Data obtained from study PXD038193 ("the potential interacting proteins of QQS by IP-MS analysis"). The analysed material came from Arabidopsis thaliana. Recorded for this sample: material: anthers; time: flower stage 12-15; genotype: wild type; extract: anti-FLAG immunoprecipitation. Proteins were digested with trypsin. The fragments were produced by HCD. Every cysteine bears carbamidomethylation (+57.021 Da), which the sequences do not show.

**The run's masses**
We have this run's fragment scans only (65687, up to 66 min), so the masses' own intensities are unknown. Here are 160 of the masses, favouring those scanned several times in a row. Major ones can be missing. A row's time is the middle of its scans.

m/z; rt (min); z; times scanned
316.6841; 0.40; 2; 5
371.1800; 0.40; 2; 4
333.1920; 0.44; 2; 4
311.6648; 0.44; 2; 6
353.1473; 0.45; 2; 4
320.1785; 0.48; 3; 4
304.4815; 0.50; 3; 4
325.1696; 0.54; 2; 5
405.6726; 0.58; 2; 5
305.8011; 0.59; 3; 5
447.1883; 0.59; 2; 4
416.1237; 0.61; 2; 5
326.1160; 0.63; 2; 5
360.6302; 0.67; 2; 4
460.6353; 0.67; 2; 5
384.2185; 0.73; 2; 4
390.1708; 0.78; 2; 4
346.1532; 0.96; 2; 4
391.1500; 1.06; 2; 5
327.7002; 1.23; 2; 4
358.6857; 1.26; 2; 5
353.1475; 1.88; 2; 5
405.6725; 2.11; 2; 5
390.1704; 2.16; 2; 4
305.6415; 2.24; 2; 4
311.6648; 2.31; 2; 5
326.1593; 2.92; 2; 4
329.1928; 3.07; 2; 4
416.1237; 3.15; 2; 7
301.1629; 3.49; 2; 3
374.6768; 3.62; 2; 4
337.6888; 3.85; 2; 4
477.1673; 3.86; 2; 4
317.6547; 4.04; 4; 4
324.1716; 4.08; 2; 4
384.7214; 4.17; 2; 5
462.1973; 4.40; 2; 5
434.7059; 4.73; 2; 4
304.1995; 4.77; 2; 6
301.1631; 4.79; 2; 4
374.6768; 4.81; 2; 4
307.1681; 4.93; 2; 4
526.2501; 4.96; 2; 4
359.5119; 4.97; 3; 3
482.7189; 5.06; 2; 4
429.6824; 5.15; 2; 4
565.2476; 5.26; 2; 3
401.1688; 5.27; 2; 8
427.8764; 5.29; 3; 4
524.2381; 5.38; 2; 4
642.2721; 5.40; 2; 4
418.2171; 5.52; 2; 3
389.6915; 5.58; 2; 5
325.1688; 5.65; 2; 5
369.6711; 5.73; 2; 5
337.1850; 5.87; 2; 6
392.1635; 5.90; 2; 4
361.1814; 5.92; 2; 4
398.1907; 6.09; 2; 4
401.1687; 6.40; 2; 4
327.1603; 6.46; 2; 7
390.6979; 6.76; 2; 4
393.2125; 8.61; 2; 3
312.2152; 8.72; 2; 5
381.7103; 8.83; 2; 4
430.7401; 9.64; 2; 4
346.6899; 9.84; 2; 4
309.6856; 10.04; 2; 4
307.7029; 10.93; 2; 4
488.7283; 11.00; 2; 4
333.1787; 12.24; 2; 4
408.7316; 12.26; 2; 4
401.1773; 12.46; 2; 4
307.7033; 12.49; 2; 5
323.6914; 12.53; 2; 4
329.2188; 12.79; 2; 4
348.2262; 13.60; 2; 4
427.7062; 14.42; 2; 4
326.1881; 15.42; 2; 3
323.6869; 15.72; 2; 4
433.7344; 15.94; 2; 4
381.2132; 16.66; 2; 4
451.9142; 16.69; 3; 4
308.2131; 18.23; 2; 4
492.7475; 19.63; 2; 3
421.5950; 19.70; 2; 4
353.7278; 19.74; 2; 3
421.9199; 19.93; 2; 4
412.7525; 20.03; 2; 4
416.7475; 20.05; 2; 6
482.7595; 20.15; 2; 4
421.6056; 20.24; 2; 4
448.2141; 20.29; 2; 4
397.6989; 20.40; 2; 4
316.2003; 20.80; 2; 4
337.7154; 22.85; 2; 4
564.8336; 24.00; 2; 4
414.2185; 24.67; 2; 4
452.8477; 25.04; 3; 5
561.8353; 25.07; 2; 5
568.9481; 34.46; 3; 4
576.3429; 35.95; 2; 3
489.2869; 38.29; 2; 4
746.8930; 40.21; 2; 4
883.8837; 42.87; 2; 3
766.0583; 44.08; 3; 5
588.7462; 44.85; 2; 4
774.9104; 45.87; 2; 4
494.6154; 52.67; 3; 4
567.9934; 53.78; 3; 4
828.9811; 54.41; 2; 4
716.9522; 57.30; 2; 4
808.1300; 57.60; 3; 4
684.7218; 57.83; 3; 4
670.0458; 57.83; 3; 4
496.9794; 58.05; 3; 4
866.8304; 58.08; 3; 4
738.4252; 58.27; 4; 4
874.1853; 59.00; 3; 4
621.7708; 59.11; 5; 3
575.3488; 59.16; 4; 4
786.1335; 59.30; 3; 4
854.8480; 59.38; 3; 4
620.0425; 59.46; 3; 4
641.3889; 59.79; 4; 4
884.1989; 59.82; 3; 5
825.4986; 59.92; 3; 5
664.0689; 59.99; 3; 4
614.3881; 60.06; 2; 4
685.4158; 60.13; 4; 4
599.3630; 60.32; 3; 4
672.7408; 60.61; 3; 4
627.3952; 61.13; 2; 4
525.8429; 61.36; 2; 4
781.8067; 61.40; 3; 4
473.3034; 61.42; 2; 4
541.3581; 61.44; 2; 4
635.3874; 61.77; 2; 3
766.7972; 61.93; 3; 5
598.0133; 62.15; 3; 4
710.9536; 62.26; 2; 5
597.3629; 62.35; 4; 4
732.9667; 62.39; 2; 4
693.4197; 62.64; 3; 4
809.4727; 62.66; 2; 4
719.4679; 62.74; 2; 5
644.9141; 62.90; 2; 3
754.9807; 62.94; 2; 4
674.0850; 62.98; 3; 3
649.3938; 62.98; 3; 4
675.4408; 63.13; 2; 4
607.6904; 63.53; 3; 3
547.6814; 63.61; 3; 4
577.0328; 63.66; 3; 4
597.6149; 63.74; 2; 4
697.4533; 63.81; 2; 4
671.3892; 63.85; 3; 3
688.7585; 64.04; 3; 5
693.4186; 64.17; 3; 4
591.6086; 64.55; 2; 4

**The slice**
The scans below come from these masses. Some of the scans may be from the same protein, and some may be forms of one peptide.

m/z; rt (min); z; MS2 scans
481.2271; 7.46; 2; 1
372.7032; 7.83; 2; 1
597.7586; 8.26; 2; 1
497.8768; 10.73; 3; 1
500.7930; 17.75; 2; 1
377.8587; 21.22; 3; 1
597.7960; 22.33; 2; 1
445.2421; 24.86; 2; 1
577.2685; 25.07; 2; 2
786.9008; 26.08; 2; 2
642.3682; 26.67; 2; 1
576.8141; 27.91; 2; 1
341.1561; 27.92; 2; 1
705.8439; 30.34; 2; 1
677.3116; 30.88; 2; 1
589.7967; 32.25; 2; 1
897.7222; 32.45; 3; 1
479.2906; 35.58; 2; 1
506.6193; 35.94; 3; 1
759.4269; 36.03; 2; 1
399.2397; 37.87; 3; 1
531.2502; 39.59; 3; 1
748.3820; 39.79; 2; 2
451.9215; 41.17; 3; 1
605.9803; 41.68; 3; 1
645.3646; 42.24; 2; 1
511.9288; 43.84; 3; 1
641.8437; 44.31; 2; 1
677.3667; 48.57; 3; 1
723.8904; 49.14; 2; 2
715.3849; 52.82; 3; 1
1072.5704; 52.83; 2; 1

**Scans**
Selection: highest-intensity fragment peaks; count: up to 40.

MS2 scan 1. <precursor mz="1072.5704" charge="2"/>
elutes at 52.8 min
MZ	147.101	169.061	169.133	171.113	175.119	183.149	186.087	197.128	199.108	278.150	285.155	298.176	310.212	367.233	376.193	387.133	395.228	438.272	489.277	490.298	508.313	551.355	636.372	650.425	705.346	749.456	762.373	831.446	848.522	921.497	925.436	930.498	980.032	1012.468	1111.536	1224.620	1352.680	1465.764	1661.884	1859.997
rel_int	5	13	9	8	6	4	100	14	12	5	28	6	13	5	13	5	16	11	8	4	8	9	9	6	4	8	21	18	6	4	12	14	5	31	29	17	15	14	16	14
Best hit: GQVPTPVLQIVSYGSEISNR
Certainty: 0.99
Interpreted peaks: 169.061: b2-NH3, 169.133: int(VP-CO), 171.113: int(PT-CO), 175.119: y1, 186.087: b2, 197.128: int(VP), 199.108: int(PT), 285.155: b3, 298.176: int(VPT), 310.212: int(PVL), 376.193: y3, 395.228: int(VPTP), 438.272: int(PVLQ), 489.277: y4, 508.313: int(PTPVL), 551.355: int(PVLQI), 636.372: int(PTPVLQ), 650.425: int(PVLQIV), 705.346: y6, 762.373: y7, 831.446: y15²⁺, 921.497: y17-H2O²⁺, 925.436: y8, 930.498: y17²⁺, 980.032: y18²⁺, 1012.468: y9, 1111.536: y10, 1224.620: y11, 1352.680: y12, 1465.764: y13, 1661.884: y15, 1859.997: y17

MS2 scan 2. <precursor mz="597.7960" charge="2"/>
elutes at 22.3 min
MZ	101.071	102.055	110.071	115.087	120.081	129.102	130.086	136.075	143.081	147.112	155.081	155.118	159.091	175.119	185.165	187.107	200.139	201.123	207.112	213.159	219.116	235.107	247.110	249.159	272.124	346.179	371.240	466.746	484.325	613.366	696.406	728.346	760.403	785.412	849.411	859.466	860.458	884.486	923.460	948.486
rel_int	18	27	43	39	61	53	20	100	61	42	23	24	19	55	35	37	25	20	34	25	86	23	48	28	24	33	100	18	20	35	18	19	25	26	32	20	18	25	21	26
Best hit: AAEYM[Oxidation]EIPVR
Certainty: 0.99
Interpreted peaks: 102.055: immonium E, 115.087: a2, 136.075: immonium Y, 143.081: b2, 175.119: y1, 272.124: b3, 371.240: y3, 484.325: y4, 613.366: y5, 696.406: y6-CH4SO, 760.403: y6, 859.466: y7-CH4SO, 923.460: y7

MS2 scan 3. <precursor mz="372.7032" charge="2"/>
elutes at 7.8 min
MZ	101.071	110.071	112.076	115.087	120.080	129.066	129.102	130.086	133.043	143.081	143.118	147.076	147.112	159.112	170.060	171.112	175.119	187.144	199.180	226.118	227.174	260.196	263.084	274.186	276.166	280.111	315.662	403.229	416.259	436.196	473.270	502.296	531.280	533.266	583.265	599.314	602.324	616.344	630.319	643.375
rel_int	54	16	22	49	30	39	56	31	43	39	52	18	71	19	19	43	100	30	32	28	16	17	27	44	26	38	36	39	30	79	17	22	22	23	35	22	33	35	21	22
Best hit: GANVEVR
Certainty: 0.90
Next best: AAADAGIR - 0.10
More than one peptide fits the precursor and some of the fragments.
Interpreted peaks, assuming the first: 101.071: a2, 129.066: b2, 175.119: y1, 274.186: y2, 403.229: y3, 502.296: y4, 599.314: y5-NH3, 616.344: y5

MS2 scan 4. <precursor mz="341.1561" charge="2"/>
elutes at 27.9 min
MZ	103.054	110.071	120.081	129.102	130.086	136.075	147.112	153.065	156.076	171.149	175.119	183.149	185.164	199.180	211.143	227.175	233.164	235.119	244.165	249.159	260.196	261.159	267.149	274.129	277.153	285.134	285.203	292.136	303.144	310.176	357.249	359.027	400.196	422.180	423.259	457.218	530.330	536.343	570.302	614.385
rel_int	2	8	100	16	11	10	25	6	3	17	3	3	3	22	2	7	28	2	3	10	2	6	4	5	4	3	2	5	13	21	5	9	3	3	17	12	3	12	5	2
Best hit: unassigned

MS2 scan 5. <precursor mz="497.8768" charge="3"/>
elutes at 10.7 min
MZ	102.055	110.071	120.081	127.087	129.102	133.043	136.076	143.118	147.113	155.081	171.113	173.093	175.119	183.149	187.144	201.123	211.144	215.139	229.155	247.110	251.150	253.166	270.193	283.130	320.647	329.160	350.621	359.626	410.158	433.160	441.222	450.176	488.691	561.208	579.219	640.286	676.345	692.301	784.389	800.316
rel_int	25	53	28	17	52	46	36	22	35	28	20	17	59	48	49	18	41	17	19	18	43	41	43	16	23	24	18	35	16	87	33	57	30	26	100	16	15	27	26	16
Best hit: TIHCQCLECDR
Certainty: 0.99
Interpreted peaks: 102.055: immonium E, 110.071: immonium H, 133.043: immonium C(cam), 175.119: y1, 187.144: a2, 215.139: b2, 320.647: b5²⁺, 450.176: y3, 561.208: y4-H2O, 579.219: y4, 640.286: b5, 692.301: y5, 800.316: b6

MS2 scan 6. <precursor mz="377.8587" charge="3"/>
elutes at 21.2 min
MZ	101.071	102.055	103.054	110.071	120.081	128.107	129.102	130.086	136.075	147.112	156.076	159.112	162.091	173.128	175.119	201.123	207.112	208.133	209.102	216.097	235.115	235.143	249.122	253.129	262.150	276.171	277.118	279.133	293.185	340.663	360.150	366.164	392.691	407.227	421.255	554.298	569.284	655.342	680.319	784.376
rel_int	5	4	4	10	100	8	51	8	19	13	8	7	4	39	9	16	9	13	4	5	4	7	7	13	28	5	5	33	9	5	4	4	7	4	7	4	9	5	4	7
Best hit: no confident match

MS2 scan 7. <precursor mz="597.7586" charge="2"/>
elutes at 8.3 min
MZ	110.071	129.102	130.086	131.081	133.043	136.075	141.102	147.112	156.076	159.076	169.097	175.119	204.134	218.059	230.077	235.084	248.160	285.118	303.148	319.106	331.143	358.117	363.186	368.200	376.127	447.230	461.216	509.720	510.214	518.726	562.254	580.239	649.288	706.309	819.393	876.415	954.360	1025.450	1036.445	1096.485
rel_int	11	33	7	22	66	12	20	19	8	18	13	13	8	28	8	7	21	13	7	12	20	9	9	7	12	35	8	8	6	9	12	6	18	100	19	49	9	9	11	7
Best hit: SACGLGSDGTNR
Certainty: 0.90
Interpreted peaks: 131.081: a2, 133.043: immonium C(cam), 159.076: b2, 175.119: y1, 218.059: int(CG), 319.106: b3, 331.143: int(CGL), 358.117: b4-H2O, 376.127: b4, 447.230: y4, 509.720: y10-H2O²⁺, 510.214: y10-NH3²⁺, 518.726: y10²⁺, 562.254: y5, 649.288: y6, 706.309: y7, 819.393: y8, 876.415: y9, 1036.445: y10

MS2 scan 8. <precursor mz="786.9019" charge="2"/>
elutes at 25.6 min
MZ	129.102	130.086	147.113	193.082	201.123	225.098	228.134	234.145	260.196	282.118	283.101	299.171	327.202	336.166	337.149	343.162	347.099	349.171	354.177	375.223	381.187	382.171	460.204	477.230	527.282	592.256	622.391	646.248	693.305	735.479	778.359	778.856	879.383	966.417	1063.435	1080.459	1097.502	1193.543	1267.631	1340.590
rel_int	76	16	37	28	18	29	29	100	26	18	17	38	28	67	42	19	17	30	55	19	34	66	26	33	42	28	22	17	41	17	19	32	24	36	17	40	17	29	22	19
Best hit: PTKPVVIADCGEISS
Certainty: 0.85
Interpreted peaks: 193.082: y2, 327.202: b3, 622.391: b6, 735.479: b7, 1267.631: b12

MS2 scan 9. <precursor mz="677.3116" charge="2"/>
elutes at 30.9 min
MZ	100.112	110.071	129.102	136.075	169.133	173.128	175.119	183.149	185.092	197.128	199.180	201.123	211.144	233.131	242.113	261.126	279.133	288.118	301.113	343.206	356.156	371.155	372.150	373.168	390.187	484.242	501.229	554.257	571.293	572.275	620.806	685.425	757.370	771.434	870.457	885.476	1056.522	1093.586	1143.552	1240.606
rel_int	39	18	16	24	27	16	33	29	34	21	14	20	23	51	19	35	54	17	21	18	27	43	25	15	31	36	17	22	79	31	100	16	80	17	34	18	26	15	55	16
Best hit: no peptide assigned
A peptide near this m/z would explain some peaks: IPSGELWGGNPAR, charge 2, m/z 677.35; its peaks: 175.119: y1, 211.144: b2, 484.242: b5, 571.293: y6, 757.370: y7, 870.457: y8, 1056.522: y10, 1143.552: y11, 1240.606: y12

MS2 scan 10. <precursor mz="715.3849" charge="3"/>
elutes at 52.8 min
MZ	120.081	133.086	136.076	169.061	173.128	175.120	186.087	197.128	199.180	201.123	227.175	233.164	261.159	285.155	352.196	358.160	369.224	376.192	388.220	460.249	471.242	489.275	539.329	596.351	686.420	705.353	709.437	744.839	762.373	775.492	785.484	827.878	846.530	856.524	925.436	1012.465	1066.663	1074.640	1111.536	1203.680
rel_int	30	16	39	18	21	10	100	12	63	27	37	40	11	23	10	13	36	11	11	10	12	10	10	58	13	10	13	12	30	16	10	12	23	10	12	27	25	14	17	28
Same neutral mass as scan 1, in a different charge state and at about the same time. The peaks in common include that scan's y1, y3, y4, y6, y7, y8, y9 and y10.
Best hit: GQVPTPVLQIVSYGSEISNR
Certainty: 0.99
Interpreted peaks: 136.076: immonium Y, 169.061: b2-NH3, 175.120: y1, 186.087: b2, 285.155: b3, 376.192: y3, 489.275: y4, 705.353: y6, 762.373: y7, 925.436: y8, 1012.465: y9, 1111.536: y10

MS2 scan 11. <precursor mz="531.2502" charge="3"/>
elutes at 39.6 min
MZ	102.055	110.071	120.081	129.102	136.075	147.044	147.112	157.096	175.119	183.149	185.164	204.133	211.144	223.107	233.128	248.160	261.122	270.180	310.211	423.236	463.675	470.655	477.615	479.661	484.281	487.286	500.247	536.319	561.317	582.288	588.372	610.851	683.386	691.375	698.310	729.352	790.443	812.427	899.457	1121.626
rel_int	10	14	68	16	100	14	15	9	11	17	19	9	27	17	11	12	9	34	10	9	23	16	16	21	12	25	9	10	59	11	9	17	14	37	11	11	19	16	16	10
Best hit: REDVESFFSQYGK
Certainty: 0.90
Interpreted peaks: 102.055: immonium E, 120.081: immonium F, 129.102: y1-H2O, 136.075: immonium Y, 147.112: y1, 204.133: y2, 500.247: b4, 582.288: y5, 698.310: b6-H2O, 729.352: y6
Likely co-fragmented peptide: YSEFLTFR, charge 2, m/z 531.77; its peaks: 175.119: y1, 423.236: y3, 536.319: y4, 683.386: y5, 812.427: y6, 899.457: y7

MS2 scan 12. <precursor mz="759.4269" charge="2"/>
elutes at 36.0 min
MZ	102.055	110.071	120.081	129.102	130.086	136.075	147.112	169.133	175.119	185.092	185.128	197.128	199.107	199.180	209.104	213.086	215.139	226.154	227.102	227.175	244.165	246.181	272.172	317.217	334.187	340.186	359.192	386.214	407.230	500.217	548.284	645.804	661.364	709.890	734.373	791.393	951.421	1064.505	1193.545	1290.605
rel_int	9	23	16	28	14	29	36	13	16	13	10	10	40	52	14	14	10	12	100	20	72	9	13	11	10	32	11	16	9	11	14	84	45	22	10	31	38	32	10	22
Best hit: VPHANQAAALIDAVK
Certainty: 0.90
Interpreted peaks: 110.071: immonium H, 129.102: y1-H2O, 130.086: y1-NH3, 147.112: y1, 169.133: a2, 197.128: b2, 246.181: y2, 317.217: y3, 334.187: b3, 661.364: y13²⁺, 709.890: y14²⁺
Likely co-fragmented peptide: ILPEICGPETYPK, charge 2, m/z 758.89; its peaks: 227.175: b2, 244.165: y2, 407.230: y3, 734.373: y6, 791.393: y7, 951.421: y8, 1064.505: y9, 1193.545: y10, 1290.605: y11

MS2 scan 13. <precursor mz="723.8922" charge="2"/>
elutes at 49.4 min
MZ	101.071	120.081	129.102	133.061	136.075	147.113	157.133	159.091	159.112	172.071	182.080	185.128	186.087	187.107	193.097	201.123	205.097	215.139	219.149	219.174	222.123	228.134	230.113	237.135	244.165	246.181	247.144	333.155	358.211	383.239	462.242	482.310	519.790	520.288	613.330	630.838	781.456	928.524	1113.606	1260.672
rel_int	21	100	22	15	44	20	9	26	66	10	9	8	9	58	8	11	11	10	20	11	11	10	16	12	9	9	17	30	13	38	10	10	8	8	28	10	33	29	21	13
Best hit: SVFGQFGELVHVK
Certainty: 0.99
Interpreted peaks: 101.071: immonium Q, 120.081: immonium F, 129.102: y1-H2O, 147.113: y1, 159.112: a2, 186.087: int(GQ), 187.107: b2, 205.097: int(FG), 219.149: int(VF-CO), 237.135: int(VH), 246.181: y2, 247.144: int(VF), 333.155: int(FGQ), 383.239: y3, 482.310: y4, 519.790: y9-H2O²⁺, 520.288: y9-H2O²⁺ iso1, 630.838: y11²⁺, 781.456: y7, 928.524: y8, 1113.606: y10, 1260.672: y11

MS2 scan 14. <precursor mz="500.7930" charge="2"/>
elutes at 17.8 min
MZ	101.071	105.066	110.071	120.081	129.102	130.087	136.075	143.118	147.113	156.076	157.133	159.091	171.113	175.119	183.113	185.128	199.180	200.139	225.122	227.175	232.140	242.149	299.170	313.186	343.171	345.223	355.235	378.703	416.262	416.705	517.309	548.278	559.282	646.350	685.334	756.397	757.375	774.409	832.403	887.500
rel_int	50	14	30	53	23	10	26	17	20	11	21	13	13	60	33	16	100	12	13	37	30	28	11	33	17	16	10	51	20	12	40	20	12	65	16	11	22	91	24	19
Best hit: ILQETAIGR
Certainty: 0.99
Interpreted peaks: 101.071: immonium Q, 143.118: int(IG-CO), 157.133: int(AI-CO), 171.113: int(IG), 175.119: y1, 185.128: int(AI), 199.180: a2, 227.175: b2, 232.140: y2, 242.149: int(LQ), 345.223: y3, 355.235: b3, 378.703: y7-H2O²⁺, 416.262: y4, 517.309: y5, 646.350: y6, 756.397: y7-H2O, 757.375: y7-NH3, 774.409: y7, 887.500: y8

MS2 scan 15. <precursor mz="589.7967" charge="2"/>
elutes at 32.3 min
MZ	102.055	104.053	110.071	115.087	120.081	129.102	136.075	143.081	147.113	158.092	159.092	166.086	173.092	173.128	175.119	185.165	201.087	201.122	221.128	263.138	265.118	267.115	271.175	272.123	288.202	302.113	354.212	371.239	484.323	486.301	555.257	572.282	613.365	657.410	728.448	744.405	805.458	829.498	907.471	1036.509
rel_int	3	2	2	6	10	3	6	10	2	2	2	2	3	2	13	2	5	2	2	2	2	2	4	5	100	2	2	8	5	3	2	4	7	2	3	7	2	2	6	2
Against scan 2, the neutral mass is about 16.00 Da lighter. Recurring here: that scan's b2, b3, y1, y3, y4 and y5. Moved by the same mass: scan 2's y6 to 744.405, y7 to 907.471.
Best hit: AAEYMEIPVR
Certainty: 0.99
Interpreted peaks: 102.055: immonium E, 104.053: immonium M, 115.087: a2, 136.075: immonium Y, 143.081: b2, 158.092: y1-NH3, 175.119: y1, 272.123: b3, 354.212: y3-NH3, 371.239: y3, 484.323: y4, 613.365: y5, 744.405: y6, 907.471: y7, 1036.509: y8

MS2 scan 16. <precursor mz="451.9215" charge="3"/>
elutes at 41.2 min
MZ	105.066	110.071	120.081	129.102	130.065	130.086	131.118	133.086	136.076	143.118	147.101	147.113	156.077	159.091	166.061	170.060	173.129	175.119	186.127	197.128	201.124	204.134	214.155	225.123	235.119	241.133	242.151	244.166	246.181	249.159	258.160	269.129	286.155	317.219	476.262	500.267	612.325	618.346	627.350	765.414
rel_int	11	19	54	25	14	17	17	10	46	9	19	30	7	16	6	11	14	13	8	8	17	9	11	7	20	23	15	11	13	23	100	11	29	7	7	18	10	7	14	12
Best hit: LQLPHFSDAVVK
Certainty: 0.99
Interpreted peaks: 110.071: immonium H, 120.081: immonium F, 129.102: y1-H2O, 130.086: y1-NH3, 147.113: y1, 173.129: y3²⁺, 214.155: a2, 225.123: b2-NH3, 242.151: b2, 246.181: y2, 476.262: int(QLPH), 500.267: y9²⁺, 612.325: y11-NH3²⁺, 618.346: y6, 765.414: y7

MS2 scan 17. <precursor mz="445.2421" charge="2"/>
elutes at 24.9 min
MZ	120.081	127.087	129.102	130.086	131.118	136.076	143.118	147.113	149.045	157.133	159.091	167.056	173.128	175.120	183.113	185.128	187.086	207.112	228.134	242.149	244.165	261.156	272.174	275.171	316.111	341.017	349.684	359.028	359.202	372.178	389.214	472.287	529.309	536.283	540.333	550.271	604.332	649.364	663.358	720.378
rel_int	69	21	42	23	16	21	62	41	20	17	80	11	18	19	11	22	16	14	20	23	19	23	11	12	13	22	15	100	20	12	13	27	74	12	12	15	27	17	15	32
Best hit: VWDLTAGK
Certainty: 0.90
Interpreted peaks: 129.102: y1-H2O, 130.086: y1-NH3, 147.113: y1, 159.091: immonium W, 275.171: y3, 604.332: y6

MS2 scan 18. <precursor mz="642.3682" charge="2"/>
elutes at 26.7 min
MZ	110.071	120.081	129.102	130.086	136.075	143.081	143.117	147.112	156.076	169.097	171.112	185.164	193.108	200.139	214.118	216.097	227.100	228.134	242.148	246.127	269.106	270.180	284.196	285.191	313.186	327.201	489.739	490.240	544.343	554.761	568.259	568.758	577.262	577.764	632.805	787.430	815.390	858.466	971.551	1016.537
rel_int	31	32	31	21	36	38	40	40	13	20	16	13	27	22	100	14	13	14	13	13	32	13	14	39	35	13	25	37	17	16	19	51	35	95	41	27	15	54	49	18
Best hit: AAAVLANEGGLAVK
Certainty: 0.99
Interpreted peaks: 129.102: y1-H2O, 130.086: y1-NH3, 143.081: b2, 147.112: y1, 214.118: b3, 228.134: int(GGL), 242.148: int(AAV), 284.196: int(AVL), 285.191: a4, 313.186: b4, 544.343: y6, 787.430: y8, 858.466: y9, 971.551: y10

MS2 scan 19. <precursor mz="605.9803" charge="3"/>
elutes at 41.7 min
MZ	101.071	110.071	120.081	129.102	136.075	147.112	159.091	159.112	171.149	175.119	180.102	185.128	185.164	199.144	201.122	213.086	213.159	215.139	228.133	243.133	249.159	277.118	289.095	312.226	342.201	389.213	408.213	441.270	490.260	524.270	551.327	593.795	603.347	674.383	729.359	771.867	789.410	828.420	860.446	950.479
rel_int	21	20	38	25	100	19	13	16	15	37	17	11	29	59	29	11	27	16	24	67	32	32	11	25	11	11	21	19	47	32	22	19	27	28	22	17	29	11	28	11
Best hit: VLLDCGAVQADALTVDR
Certainty: 0.99
Interpreted peaks: 101.071: immonium Q, 175.119: y1, 185.164: a2, 213.159: b2, 228.133: int(GAV), 289.095: int(CGA), 342.201: int(LLD), 389.213: y3, 441.270: b4, 490.260: y4, 603.347: y5, 674.383: y6, 729.359: b7, 789.410: y7, 828.420: b8, 860.446: y8

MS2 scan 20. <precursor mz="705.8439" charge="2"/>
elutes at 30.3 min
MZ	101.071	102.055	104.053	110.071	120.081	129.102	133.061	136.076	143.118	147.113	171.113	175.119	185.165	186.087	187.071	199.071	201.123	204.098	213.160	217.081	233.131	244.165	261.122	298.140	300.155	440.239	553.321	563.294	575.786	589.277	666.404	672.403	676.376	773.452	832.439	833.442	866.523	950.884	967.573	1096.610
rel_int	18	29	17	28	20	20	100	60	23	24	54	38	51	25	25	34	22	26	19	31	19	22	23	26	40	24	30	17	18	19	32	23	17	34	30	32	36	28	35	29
Best hit: HTGPGILSMANAGAN
Certainty: 0.90
Interpreted peaks: 104.053: immonium M, 110.071: immonium H, 133.061: y1, 186.087: y2-H2O, 187.071: y2-NH3, 204.098: y2, 261.122: y3, 563.294: b6, 575.786: b12²⁺, 676.376: b7

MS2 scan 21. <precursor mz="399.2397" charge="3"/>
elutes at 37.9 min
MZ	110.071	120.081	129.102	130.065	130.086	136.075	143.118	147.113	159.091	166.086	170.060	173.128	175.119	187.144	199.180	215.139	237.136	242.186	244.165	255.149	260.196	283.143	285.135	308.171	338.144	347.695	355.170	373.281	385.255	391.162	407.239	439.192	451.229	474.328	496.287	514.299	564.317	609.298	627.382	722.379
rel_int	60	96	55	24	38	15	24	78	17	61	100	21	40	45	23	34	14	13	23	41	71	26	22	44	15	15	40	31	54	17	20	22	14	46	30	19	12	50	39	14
Best hit: GIHVSDLTILK
Certainty: 0.99
Interpreted peaks: 110.071: immonium H, 129.102: y1-H2O, 130.086: y1-NH3, 143.118: a2, 147.113: y1, 187.144: y3²⁺, 242.186: y2-H2O, 260.196: y2, 308.171: b3, 373.281: y3, 407.239: b4, 439.192: int(HVSD), 474.328: y4, 609.298: b6, 722.379: b7

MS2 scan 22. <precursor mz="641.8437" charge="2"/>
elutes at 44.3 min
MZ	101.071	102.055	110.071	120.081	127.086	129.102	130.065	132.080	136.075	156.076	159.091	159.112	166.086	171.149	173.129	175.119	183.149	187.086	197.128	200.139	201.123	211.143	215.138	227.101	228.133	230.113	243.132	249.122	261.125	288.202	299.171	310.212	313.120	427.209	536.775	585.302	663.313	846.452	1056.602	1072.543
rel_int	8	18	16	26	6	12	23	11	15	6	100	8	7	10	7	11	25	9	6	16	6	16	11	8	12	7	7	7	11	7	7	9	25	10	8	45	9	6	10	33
Best hit: LPPEAVDLLCR
Certainty: 0.70
Interpreted peaks: 102.055: immonium E, 175.119: y1, 183.149: a2, 211.143: b2, 536.775: y9²⁺, 585.302: y10²⁺, 846.452: y7, 1072.543: y9

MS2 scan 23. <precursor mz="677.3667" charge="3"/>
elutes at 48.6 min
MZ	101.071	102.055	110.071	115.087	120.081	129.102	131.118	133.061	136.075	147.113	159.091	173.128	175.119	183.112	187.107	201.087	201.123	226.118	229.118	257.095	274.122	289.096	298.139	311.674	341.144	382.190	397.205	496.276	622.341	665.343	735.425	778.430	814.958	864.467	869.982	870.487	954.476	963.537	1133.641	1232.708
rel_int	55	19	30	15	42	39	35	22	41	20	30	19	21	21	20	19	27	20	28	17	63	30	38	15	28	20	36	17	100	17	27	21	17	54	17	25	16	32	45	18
Best hit: ICQPAEVVGLVEIPNHVR
Certainty: 0.99
Interpreted peaks: 101.071: immonium Q, 102.055: immonium E, 110.071: immonium H, 175.119: y1, 201.087: int(AE), 201.123: int(EV-CO), 226.118: int(QP), 229.118: int(EV), 274.122: b2, 289.096: int(CQ), 298.139: int(PAE), 311.674: y5²⁺, 397.205: int(PAEV), 496.276: int(PAEVV), 622.341: y5, 735.425: y6, 814.958: y15²⁺, 864.467: y7, 869.982: y16-H2O²⁺, 870.487: y16-H2O²⁺ iso1, 954.476: b9, 963.537: y8, 1133.641: y10, 1232.708: y11

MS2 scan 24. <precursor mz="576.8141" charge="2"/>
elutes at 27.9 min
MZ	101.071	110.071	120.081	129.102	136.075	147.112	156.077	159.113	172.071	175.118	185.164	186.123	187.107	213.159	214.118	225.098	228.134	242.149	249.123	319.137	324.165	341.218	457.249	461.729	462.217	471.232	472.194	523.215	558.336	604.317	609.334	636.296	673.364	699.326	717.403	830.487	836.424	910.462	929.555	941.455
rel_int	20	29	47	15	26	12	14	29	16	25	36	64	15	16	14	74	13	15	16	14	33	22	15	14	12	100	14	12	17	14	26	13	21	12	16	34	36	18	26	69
Best hit: LVQLVQGMQH
Certainty: 0.65
Interpreted peaks: 101.071: immonium Q, 110.071: immonium H, 156.077: y1, 185.164: a2, 213.159: b2, 341.218: b3, 472.194: y4, 699.326: y6

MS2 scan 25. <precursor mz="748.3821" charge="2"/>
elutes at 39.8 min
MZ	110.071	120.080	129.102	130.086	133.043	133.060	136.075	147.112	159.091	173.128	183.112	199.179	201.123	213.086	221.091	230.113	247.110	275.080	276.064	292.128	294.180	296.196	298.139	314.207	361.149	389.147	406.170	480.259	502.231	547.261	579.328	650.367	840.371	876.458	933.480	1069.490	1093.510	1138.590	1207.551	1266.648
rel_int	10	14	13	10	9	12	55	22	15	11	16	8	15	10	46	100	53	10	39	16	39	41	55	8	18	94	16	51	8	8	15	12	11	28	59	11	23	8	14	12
Best hit: VTLLGDSIHAMQPN
Certainty: 0.90
Interpreted peaks: 110.071: immonium H, 133.060: y1, 173.128: a2, 183.112: b2-H2O, 201.123: b2, 213.086: y2-NH3, 230.113: y2, 296.196: b3-H2O, 314.207: b3, 1138.590: b11, 1266.648: b12

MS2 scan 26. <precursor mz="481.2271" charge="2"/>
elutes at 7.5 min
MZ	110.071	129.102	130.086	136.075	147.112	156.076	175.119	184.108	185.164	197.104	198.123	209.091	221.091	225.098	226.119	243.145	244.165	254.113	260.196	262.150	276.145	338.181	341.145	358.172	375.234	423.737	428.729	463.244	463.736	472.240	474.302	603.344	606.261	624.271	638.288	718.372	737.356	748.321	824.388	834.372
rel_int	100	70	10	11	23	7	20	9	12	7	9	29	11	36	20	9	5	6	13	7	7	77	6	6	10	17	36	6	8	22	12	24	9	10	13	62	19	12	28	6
Best hit: HSVGGADYR
Certainty: 0.99
Interpreted peaks: 110.071: immonium H, 136.075: immonium Y, 175.119: y1, 197.104: a2, 225.098: b2, 254.113: y4-NH3²⁺, 338.181: y2, 606.261: b7-H2O, 624.271: b7, 638.288: y6, 737.356: y7, 824.388: y8

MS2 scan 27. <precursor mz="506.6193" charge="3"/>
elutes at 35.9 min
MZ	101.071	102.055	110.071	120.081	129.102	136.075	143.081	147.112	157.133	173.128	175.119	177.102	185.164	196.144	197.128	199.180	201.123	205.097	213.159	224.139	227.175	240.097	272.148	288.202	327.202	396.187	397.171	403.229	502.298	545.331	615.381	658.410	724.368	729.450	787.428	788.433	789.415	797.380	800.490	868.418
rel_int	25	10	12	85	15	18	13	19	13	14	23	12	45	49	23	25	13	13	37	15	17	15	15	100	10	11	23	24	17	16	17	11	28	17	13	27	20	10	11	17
Best hit: VPHANQAAALIDAVK
Certainty: 0.90
Interpreted peaks: 101.071: immonium Q, 110.071: immonium H, 129.102: y1-H2O, 147.112: y1, 197.128: b2, 545.331: y5, 658.410: y6, 729.450: y7, 789.415: b8, 800.490: y8

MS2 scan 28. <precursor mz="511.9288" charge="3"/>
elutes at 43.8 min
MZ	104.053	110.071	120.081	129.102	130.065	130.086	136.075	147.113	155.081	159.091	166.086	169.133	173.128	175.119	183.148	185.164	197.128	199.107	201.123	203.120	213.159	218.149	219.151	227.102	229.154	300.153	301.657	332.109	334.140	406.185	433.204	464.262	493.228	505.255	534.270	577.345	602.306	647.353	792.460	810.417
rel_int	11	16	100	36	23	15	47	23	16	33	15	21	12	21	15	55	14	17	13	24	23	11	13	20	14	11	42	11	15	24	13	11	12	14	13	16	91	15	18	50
Best hit: ADFVVSDVVPVACR
Certainty: 0.90
Interpreted peaks: 120.081: immonium F, 175.119: y1, 301.657: y5²⁺, 334.140: b3, 406.185: y3, 433.204: b4, 505.255: y4, 602.306: y5

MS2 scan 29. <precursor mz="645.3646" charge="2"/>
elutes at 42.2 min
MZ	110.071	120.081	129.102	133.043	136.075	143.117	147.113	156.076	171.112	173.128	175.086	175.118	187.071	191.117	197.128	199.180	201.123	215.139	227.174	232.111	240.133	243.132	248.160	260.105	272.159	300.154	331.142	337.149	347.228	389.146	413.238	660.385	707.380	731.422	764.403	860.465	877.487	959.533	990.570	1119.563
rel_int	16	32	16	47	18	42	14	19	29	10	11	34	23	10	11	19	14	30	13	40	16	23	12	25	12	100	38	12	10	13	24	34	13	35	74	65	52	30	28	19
Best hit: DAIILGYQLQR
Certainty: 0.99
Interpreted peaks: 136.075: immonium Y, 175.118: y1, 187.071: b2, 199.180: int(II-CO), 227.174: int(II), 272.159: a3, 300.154: b3, 413.238: b4, 707.380: y5, 764.403: y6, 860.465: y7-NH3, 877.487: y7, 990.570: y8
Likely co-fragmented peptide: AVCVEAGMLALR, charge 2, m/z 645.34; its peaks: 171.112: b2, 331.142: b3, 660.385: y6, 731.422: y7, 959.533: y9, 1119.563: y10

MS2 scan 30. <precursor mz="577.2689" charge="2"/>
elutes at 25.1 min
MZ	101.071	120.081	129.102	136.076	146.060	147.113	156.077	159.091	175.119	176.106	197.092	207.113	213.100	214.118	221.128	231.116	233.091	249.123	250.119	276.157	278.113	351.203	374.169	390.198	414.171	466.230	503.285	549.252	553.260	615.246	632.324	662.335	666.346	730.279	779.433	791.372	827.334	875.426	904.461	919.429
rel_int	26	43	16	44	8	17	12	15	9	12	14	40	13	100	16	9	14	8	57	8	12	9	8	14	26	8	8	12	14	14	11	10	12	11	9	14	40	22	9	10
Best hit: NYGWEINEK with an M+1 precursor
Certainty: 0.90
Interpreted peaks: 129.102: y1-H2O, 136.076: immonium Y, 147.113: y1, 159.091: immonium W, 250.119: a2, 276.157: y2, 278.113: b2, 390.198: y3, 503.285: y4, 632.324: y5, 875.426: y7

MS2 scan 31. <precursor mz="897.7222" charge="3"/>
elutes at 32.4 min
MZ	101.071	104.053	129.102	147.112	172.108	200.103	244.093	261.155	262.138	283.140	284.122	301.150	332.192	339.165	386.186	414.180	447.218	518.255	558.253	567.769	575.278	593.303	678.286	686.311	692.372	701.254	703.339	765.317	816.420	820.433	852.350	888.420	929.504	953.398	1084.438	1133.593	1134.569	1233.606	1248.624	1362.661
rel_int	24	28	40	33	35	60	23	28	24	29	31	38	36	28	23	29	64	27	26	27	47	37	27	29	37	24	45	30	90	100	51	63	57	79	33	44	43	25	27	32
Best hit: VENHIVGAPCGVMDQMTSSCGEANK
Certainty: 0.99
Interpreted peaks: 101.071: immonium Q, 104.053: immonium M, 129.102: y1-H2O, 147.112: y1, 261.155: y2, 332.192: y3, 414.180: int(PCGV), 518.255: y5, 567.769: b11²⁺, 593.303: b5, 678.286: y6, 692.372: b6, 765.317: y7, 820.433: b8, 852.350: y8, 953.398: y9, 1084.438: y10, 1233.606: b12

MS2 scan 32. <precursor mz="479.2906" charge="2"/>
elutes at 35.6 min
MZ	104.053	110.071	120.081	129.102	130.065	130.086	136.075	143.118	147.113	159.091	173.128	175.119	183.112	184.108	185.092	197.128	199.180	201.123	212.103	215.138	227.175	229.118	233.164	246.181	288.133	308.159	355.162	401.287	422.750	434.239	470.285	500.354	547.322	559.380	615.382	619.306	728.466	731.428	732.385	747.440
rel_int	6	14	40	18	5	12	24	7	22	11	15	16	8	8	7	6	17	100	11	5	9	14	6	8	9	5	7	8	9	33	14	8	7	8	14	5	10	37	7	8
Best hit: QTLDVLLR
Certainty: 0.90
Interpreted peaks: 175.119: y1, 212.103: b2-H2O, 401.287: y3, 470.285: prec-H2O²⁺, 500.354: y4, 615.382: y5, 728.466: y6

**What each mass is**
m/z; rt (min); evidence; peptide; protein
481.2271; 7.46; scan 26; HSVGGADYR; ARA1
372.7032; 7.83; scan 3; GANVEVR; -
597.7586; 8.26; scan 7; SACGLGSDGTNR; ARA1
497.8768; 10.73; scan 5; TIHCQCLECDR; ERDJ2A
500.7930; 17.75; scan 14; ILQETAIGR; ARA1
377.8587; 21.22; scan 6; unknown; -
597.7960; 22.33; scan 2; AAEYM[Oxidation]EIPVR; ERDJ2A
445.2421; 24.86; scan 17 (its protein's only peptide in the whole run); VWDLTAGK; KTN80.1 (or a close relative) (rests on one peptide)
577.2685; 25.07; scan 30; NYGWEINEK with an M+1 precursor; At3g24170
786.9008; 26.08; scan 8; PTKPVVIADCGEISS; CYP19-2
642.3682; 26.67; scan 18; AAAVLANEGGLAVK; LA1
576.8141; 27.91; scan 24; LVQLVQGMQH (uncertain); ARA1, if the peptide is right
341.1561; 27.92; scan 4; unknown; -
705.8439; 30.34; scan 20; HTGPGILSMANAGAN; CYP19-2 (or a close relative)
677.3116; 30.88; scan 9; unknown; -
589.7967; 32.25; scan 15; AAEYMEIPVR; ERDJ2A
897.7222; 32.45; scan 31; VENHIVGAPCGVMDQMTSSCGEANK; ARA1
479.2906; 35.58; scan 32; QTLDVLLR; PSD
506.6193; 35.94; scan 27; VPHANQAAALIDAVK; hypothetical protein (A0A7G2EKQ1)
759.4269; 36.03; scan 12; VPHANQAAALIDAVK; hypothetical protein (A0A7G2EKQ1)
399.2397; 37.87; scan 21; GIHVSDLTILK; Ubiquitin-conjugating enzyme family protein (Q9C8I1)
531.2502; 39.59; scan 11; REDVESFFSQYGK; LA1
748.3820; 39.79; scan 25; VTLLGDSIHAMQPN; ZEP
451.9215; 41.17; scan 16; LQLPHFSDAVVK; ERDJ2A
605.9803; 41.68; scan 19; VLLDCGAVQADALTVDR; ARA1
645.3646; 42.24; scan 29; DAIILGYQLQR; ARA1
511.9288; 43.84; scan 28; ADFVVSDVVPVACR; ARA1
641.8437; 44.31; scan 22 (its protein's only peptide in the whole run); LPPEAVDLLCR (uncertain); Glycinamide ribonucleotide synthetase (A0A7G2DVM2) (or a close relative), if the peptide is right (rests on one peptide)
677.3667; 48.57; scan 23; ICQPAEVVGLVEIPNHVR; ARA1
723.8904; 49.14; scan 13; SVFGQFGELVHVK; RBP45C
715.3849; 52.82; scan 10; GQVPTPVLQIVSYGSEISNR; ARA1
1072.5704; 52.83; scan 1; GQVPTPVLQIVSYGSEISNR; ARA1

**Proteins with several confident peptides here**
- Scans 1, 7, 10, 14, 19, 23, 26, 28, 29 and 31: 9 peptides of L-arabinokinase (ARA1, O23461). These scans cover residues 122-138, 169-182, 417-425, 440-450, 607-626, 732-756, 761-778, 788-796 and 941-952 of its 1039 residues. Scan 24 may belong here too.
- Scans 2, 5, 15 and 16: 3 peptides of DnaJ protein ERDJ2A (ERDJ2A, Q0WT48). These scans cover residues 41-51, 252-261 and 392-403 of its 687 residues.
- Scans 8 and 20: 2 peptides of Peptidyl-prolyl cis-trans isomerase CYP19-2 (CYP19-2, Q9SKQ0). These scans cover residues 100-114 and 160-174 of its 174 residues. 1 of the peptides could also come from a close relative.
- Scans 11 and 18: 2 peptides of La protein 1 (LA1, Q93ZV7). These scans cover residues 129-141 and 356-369 of its 433 residues.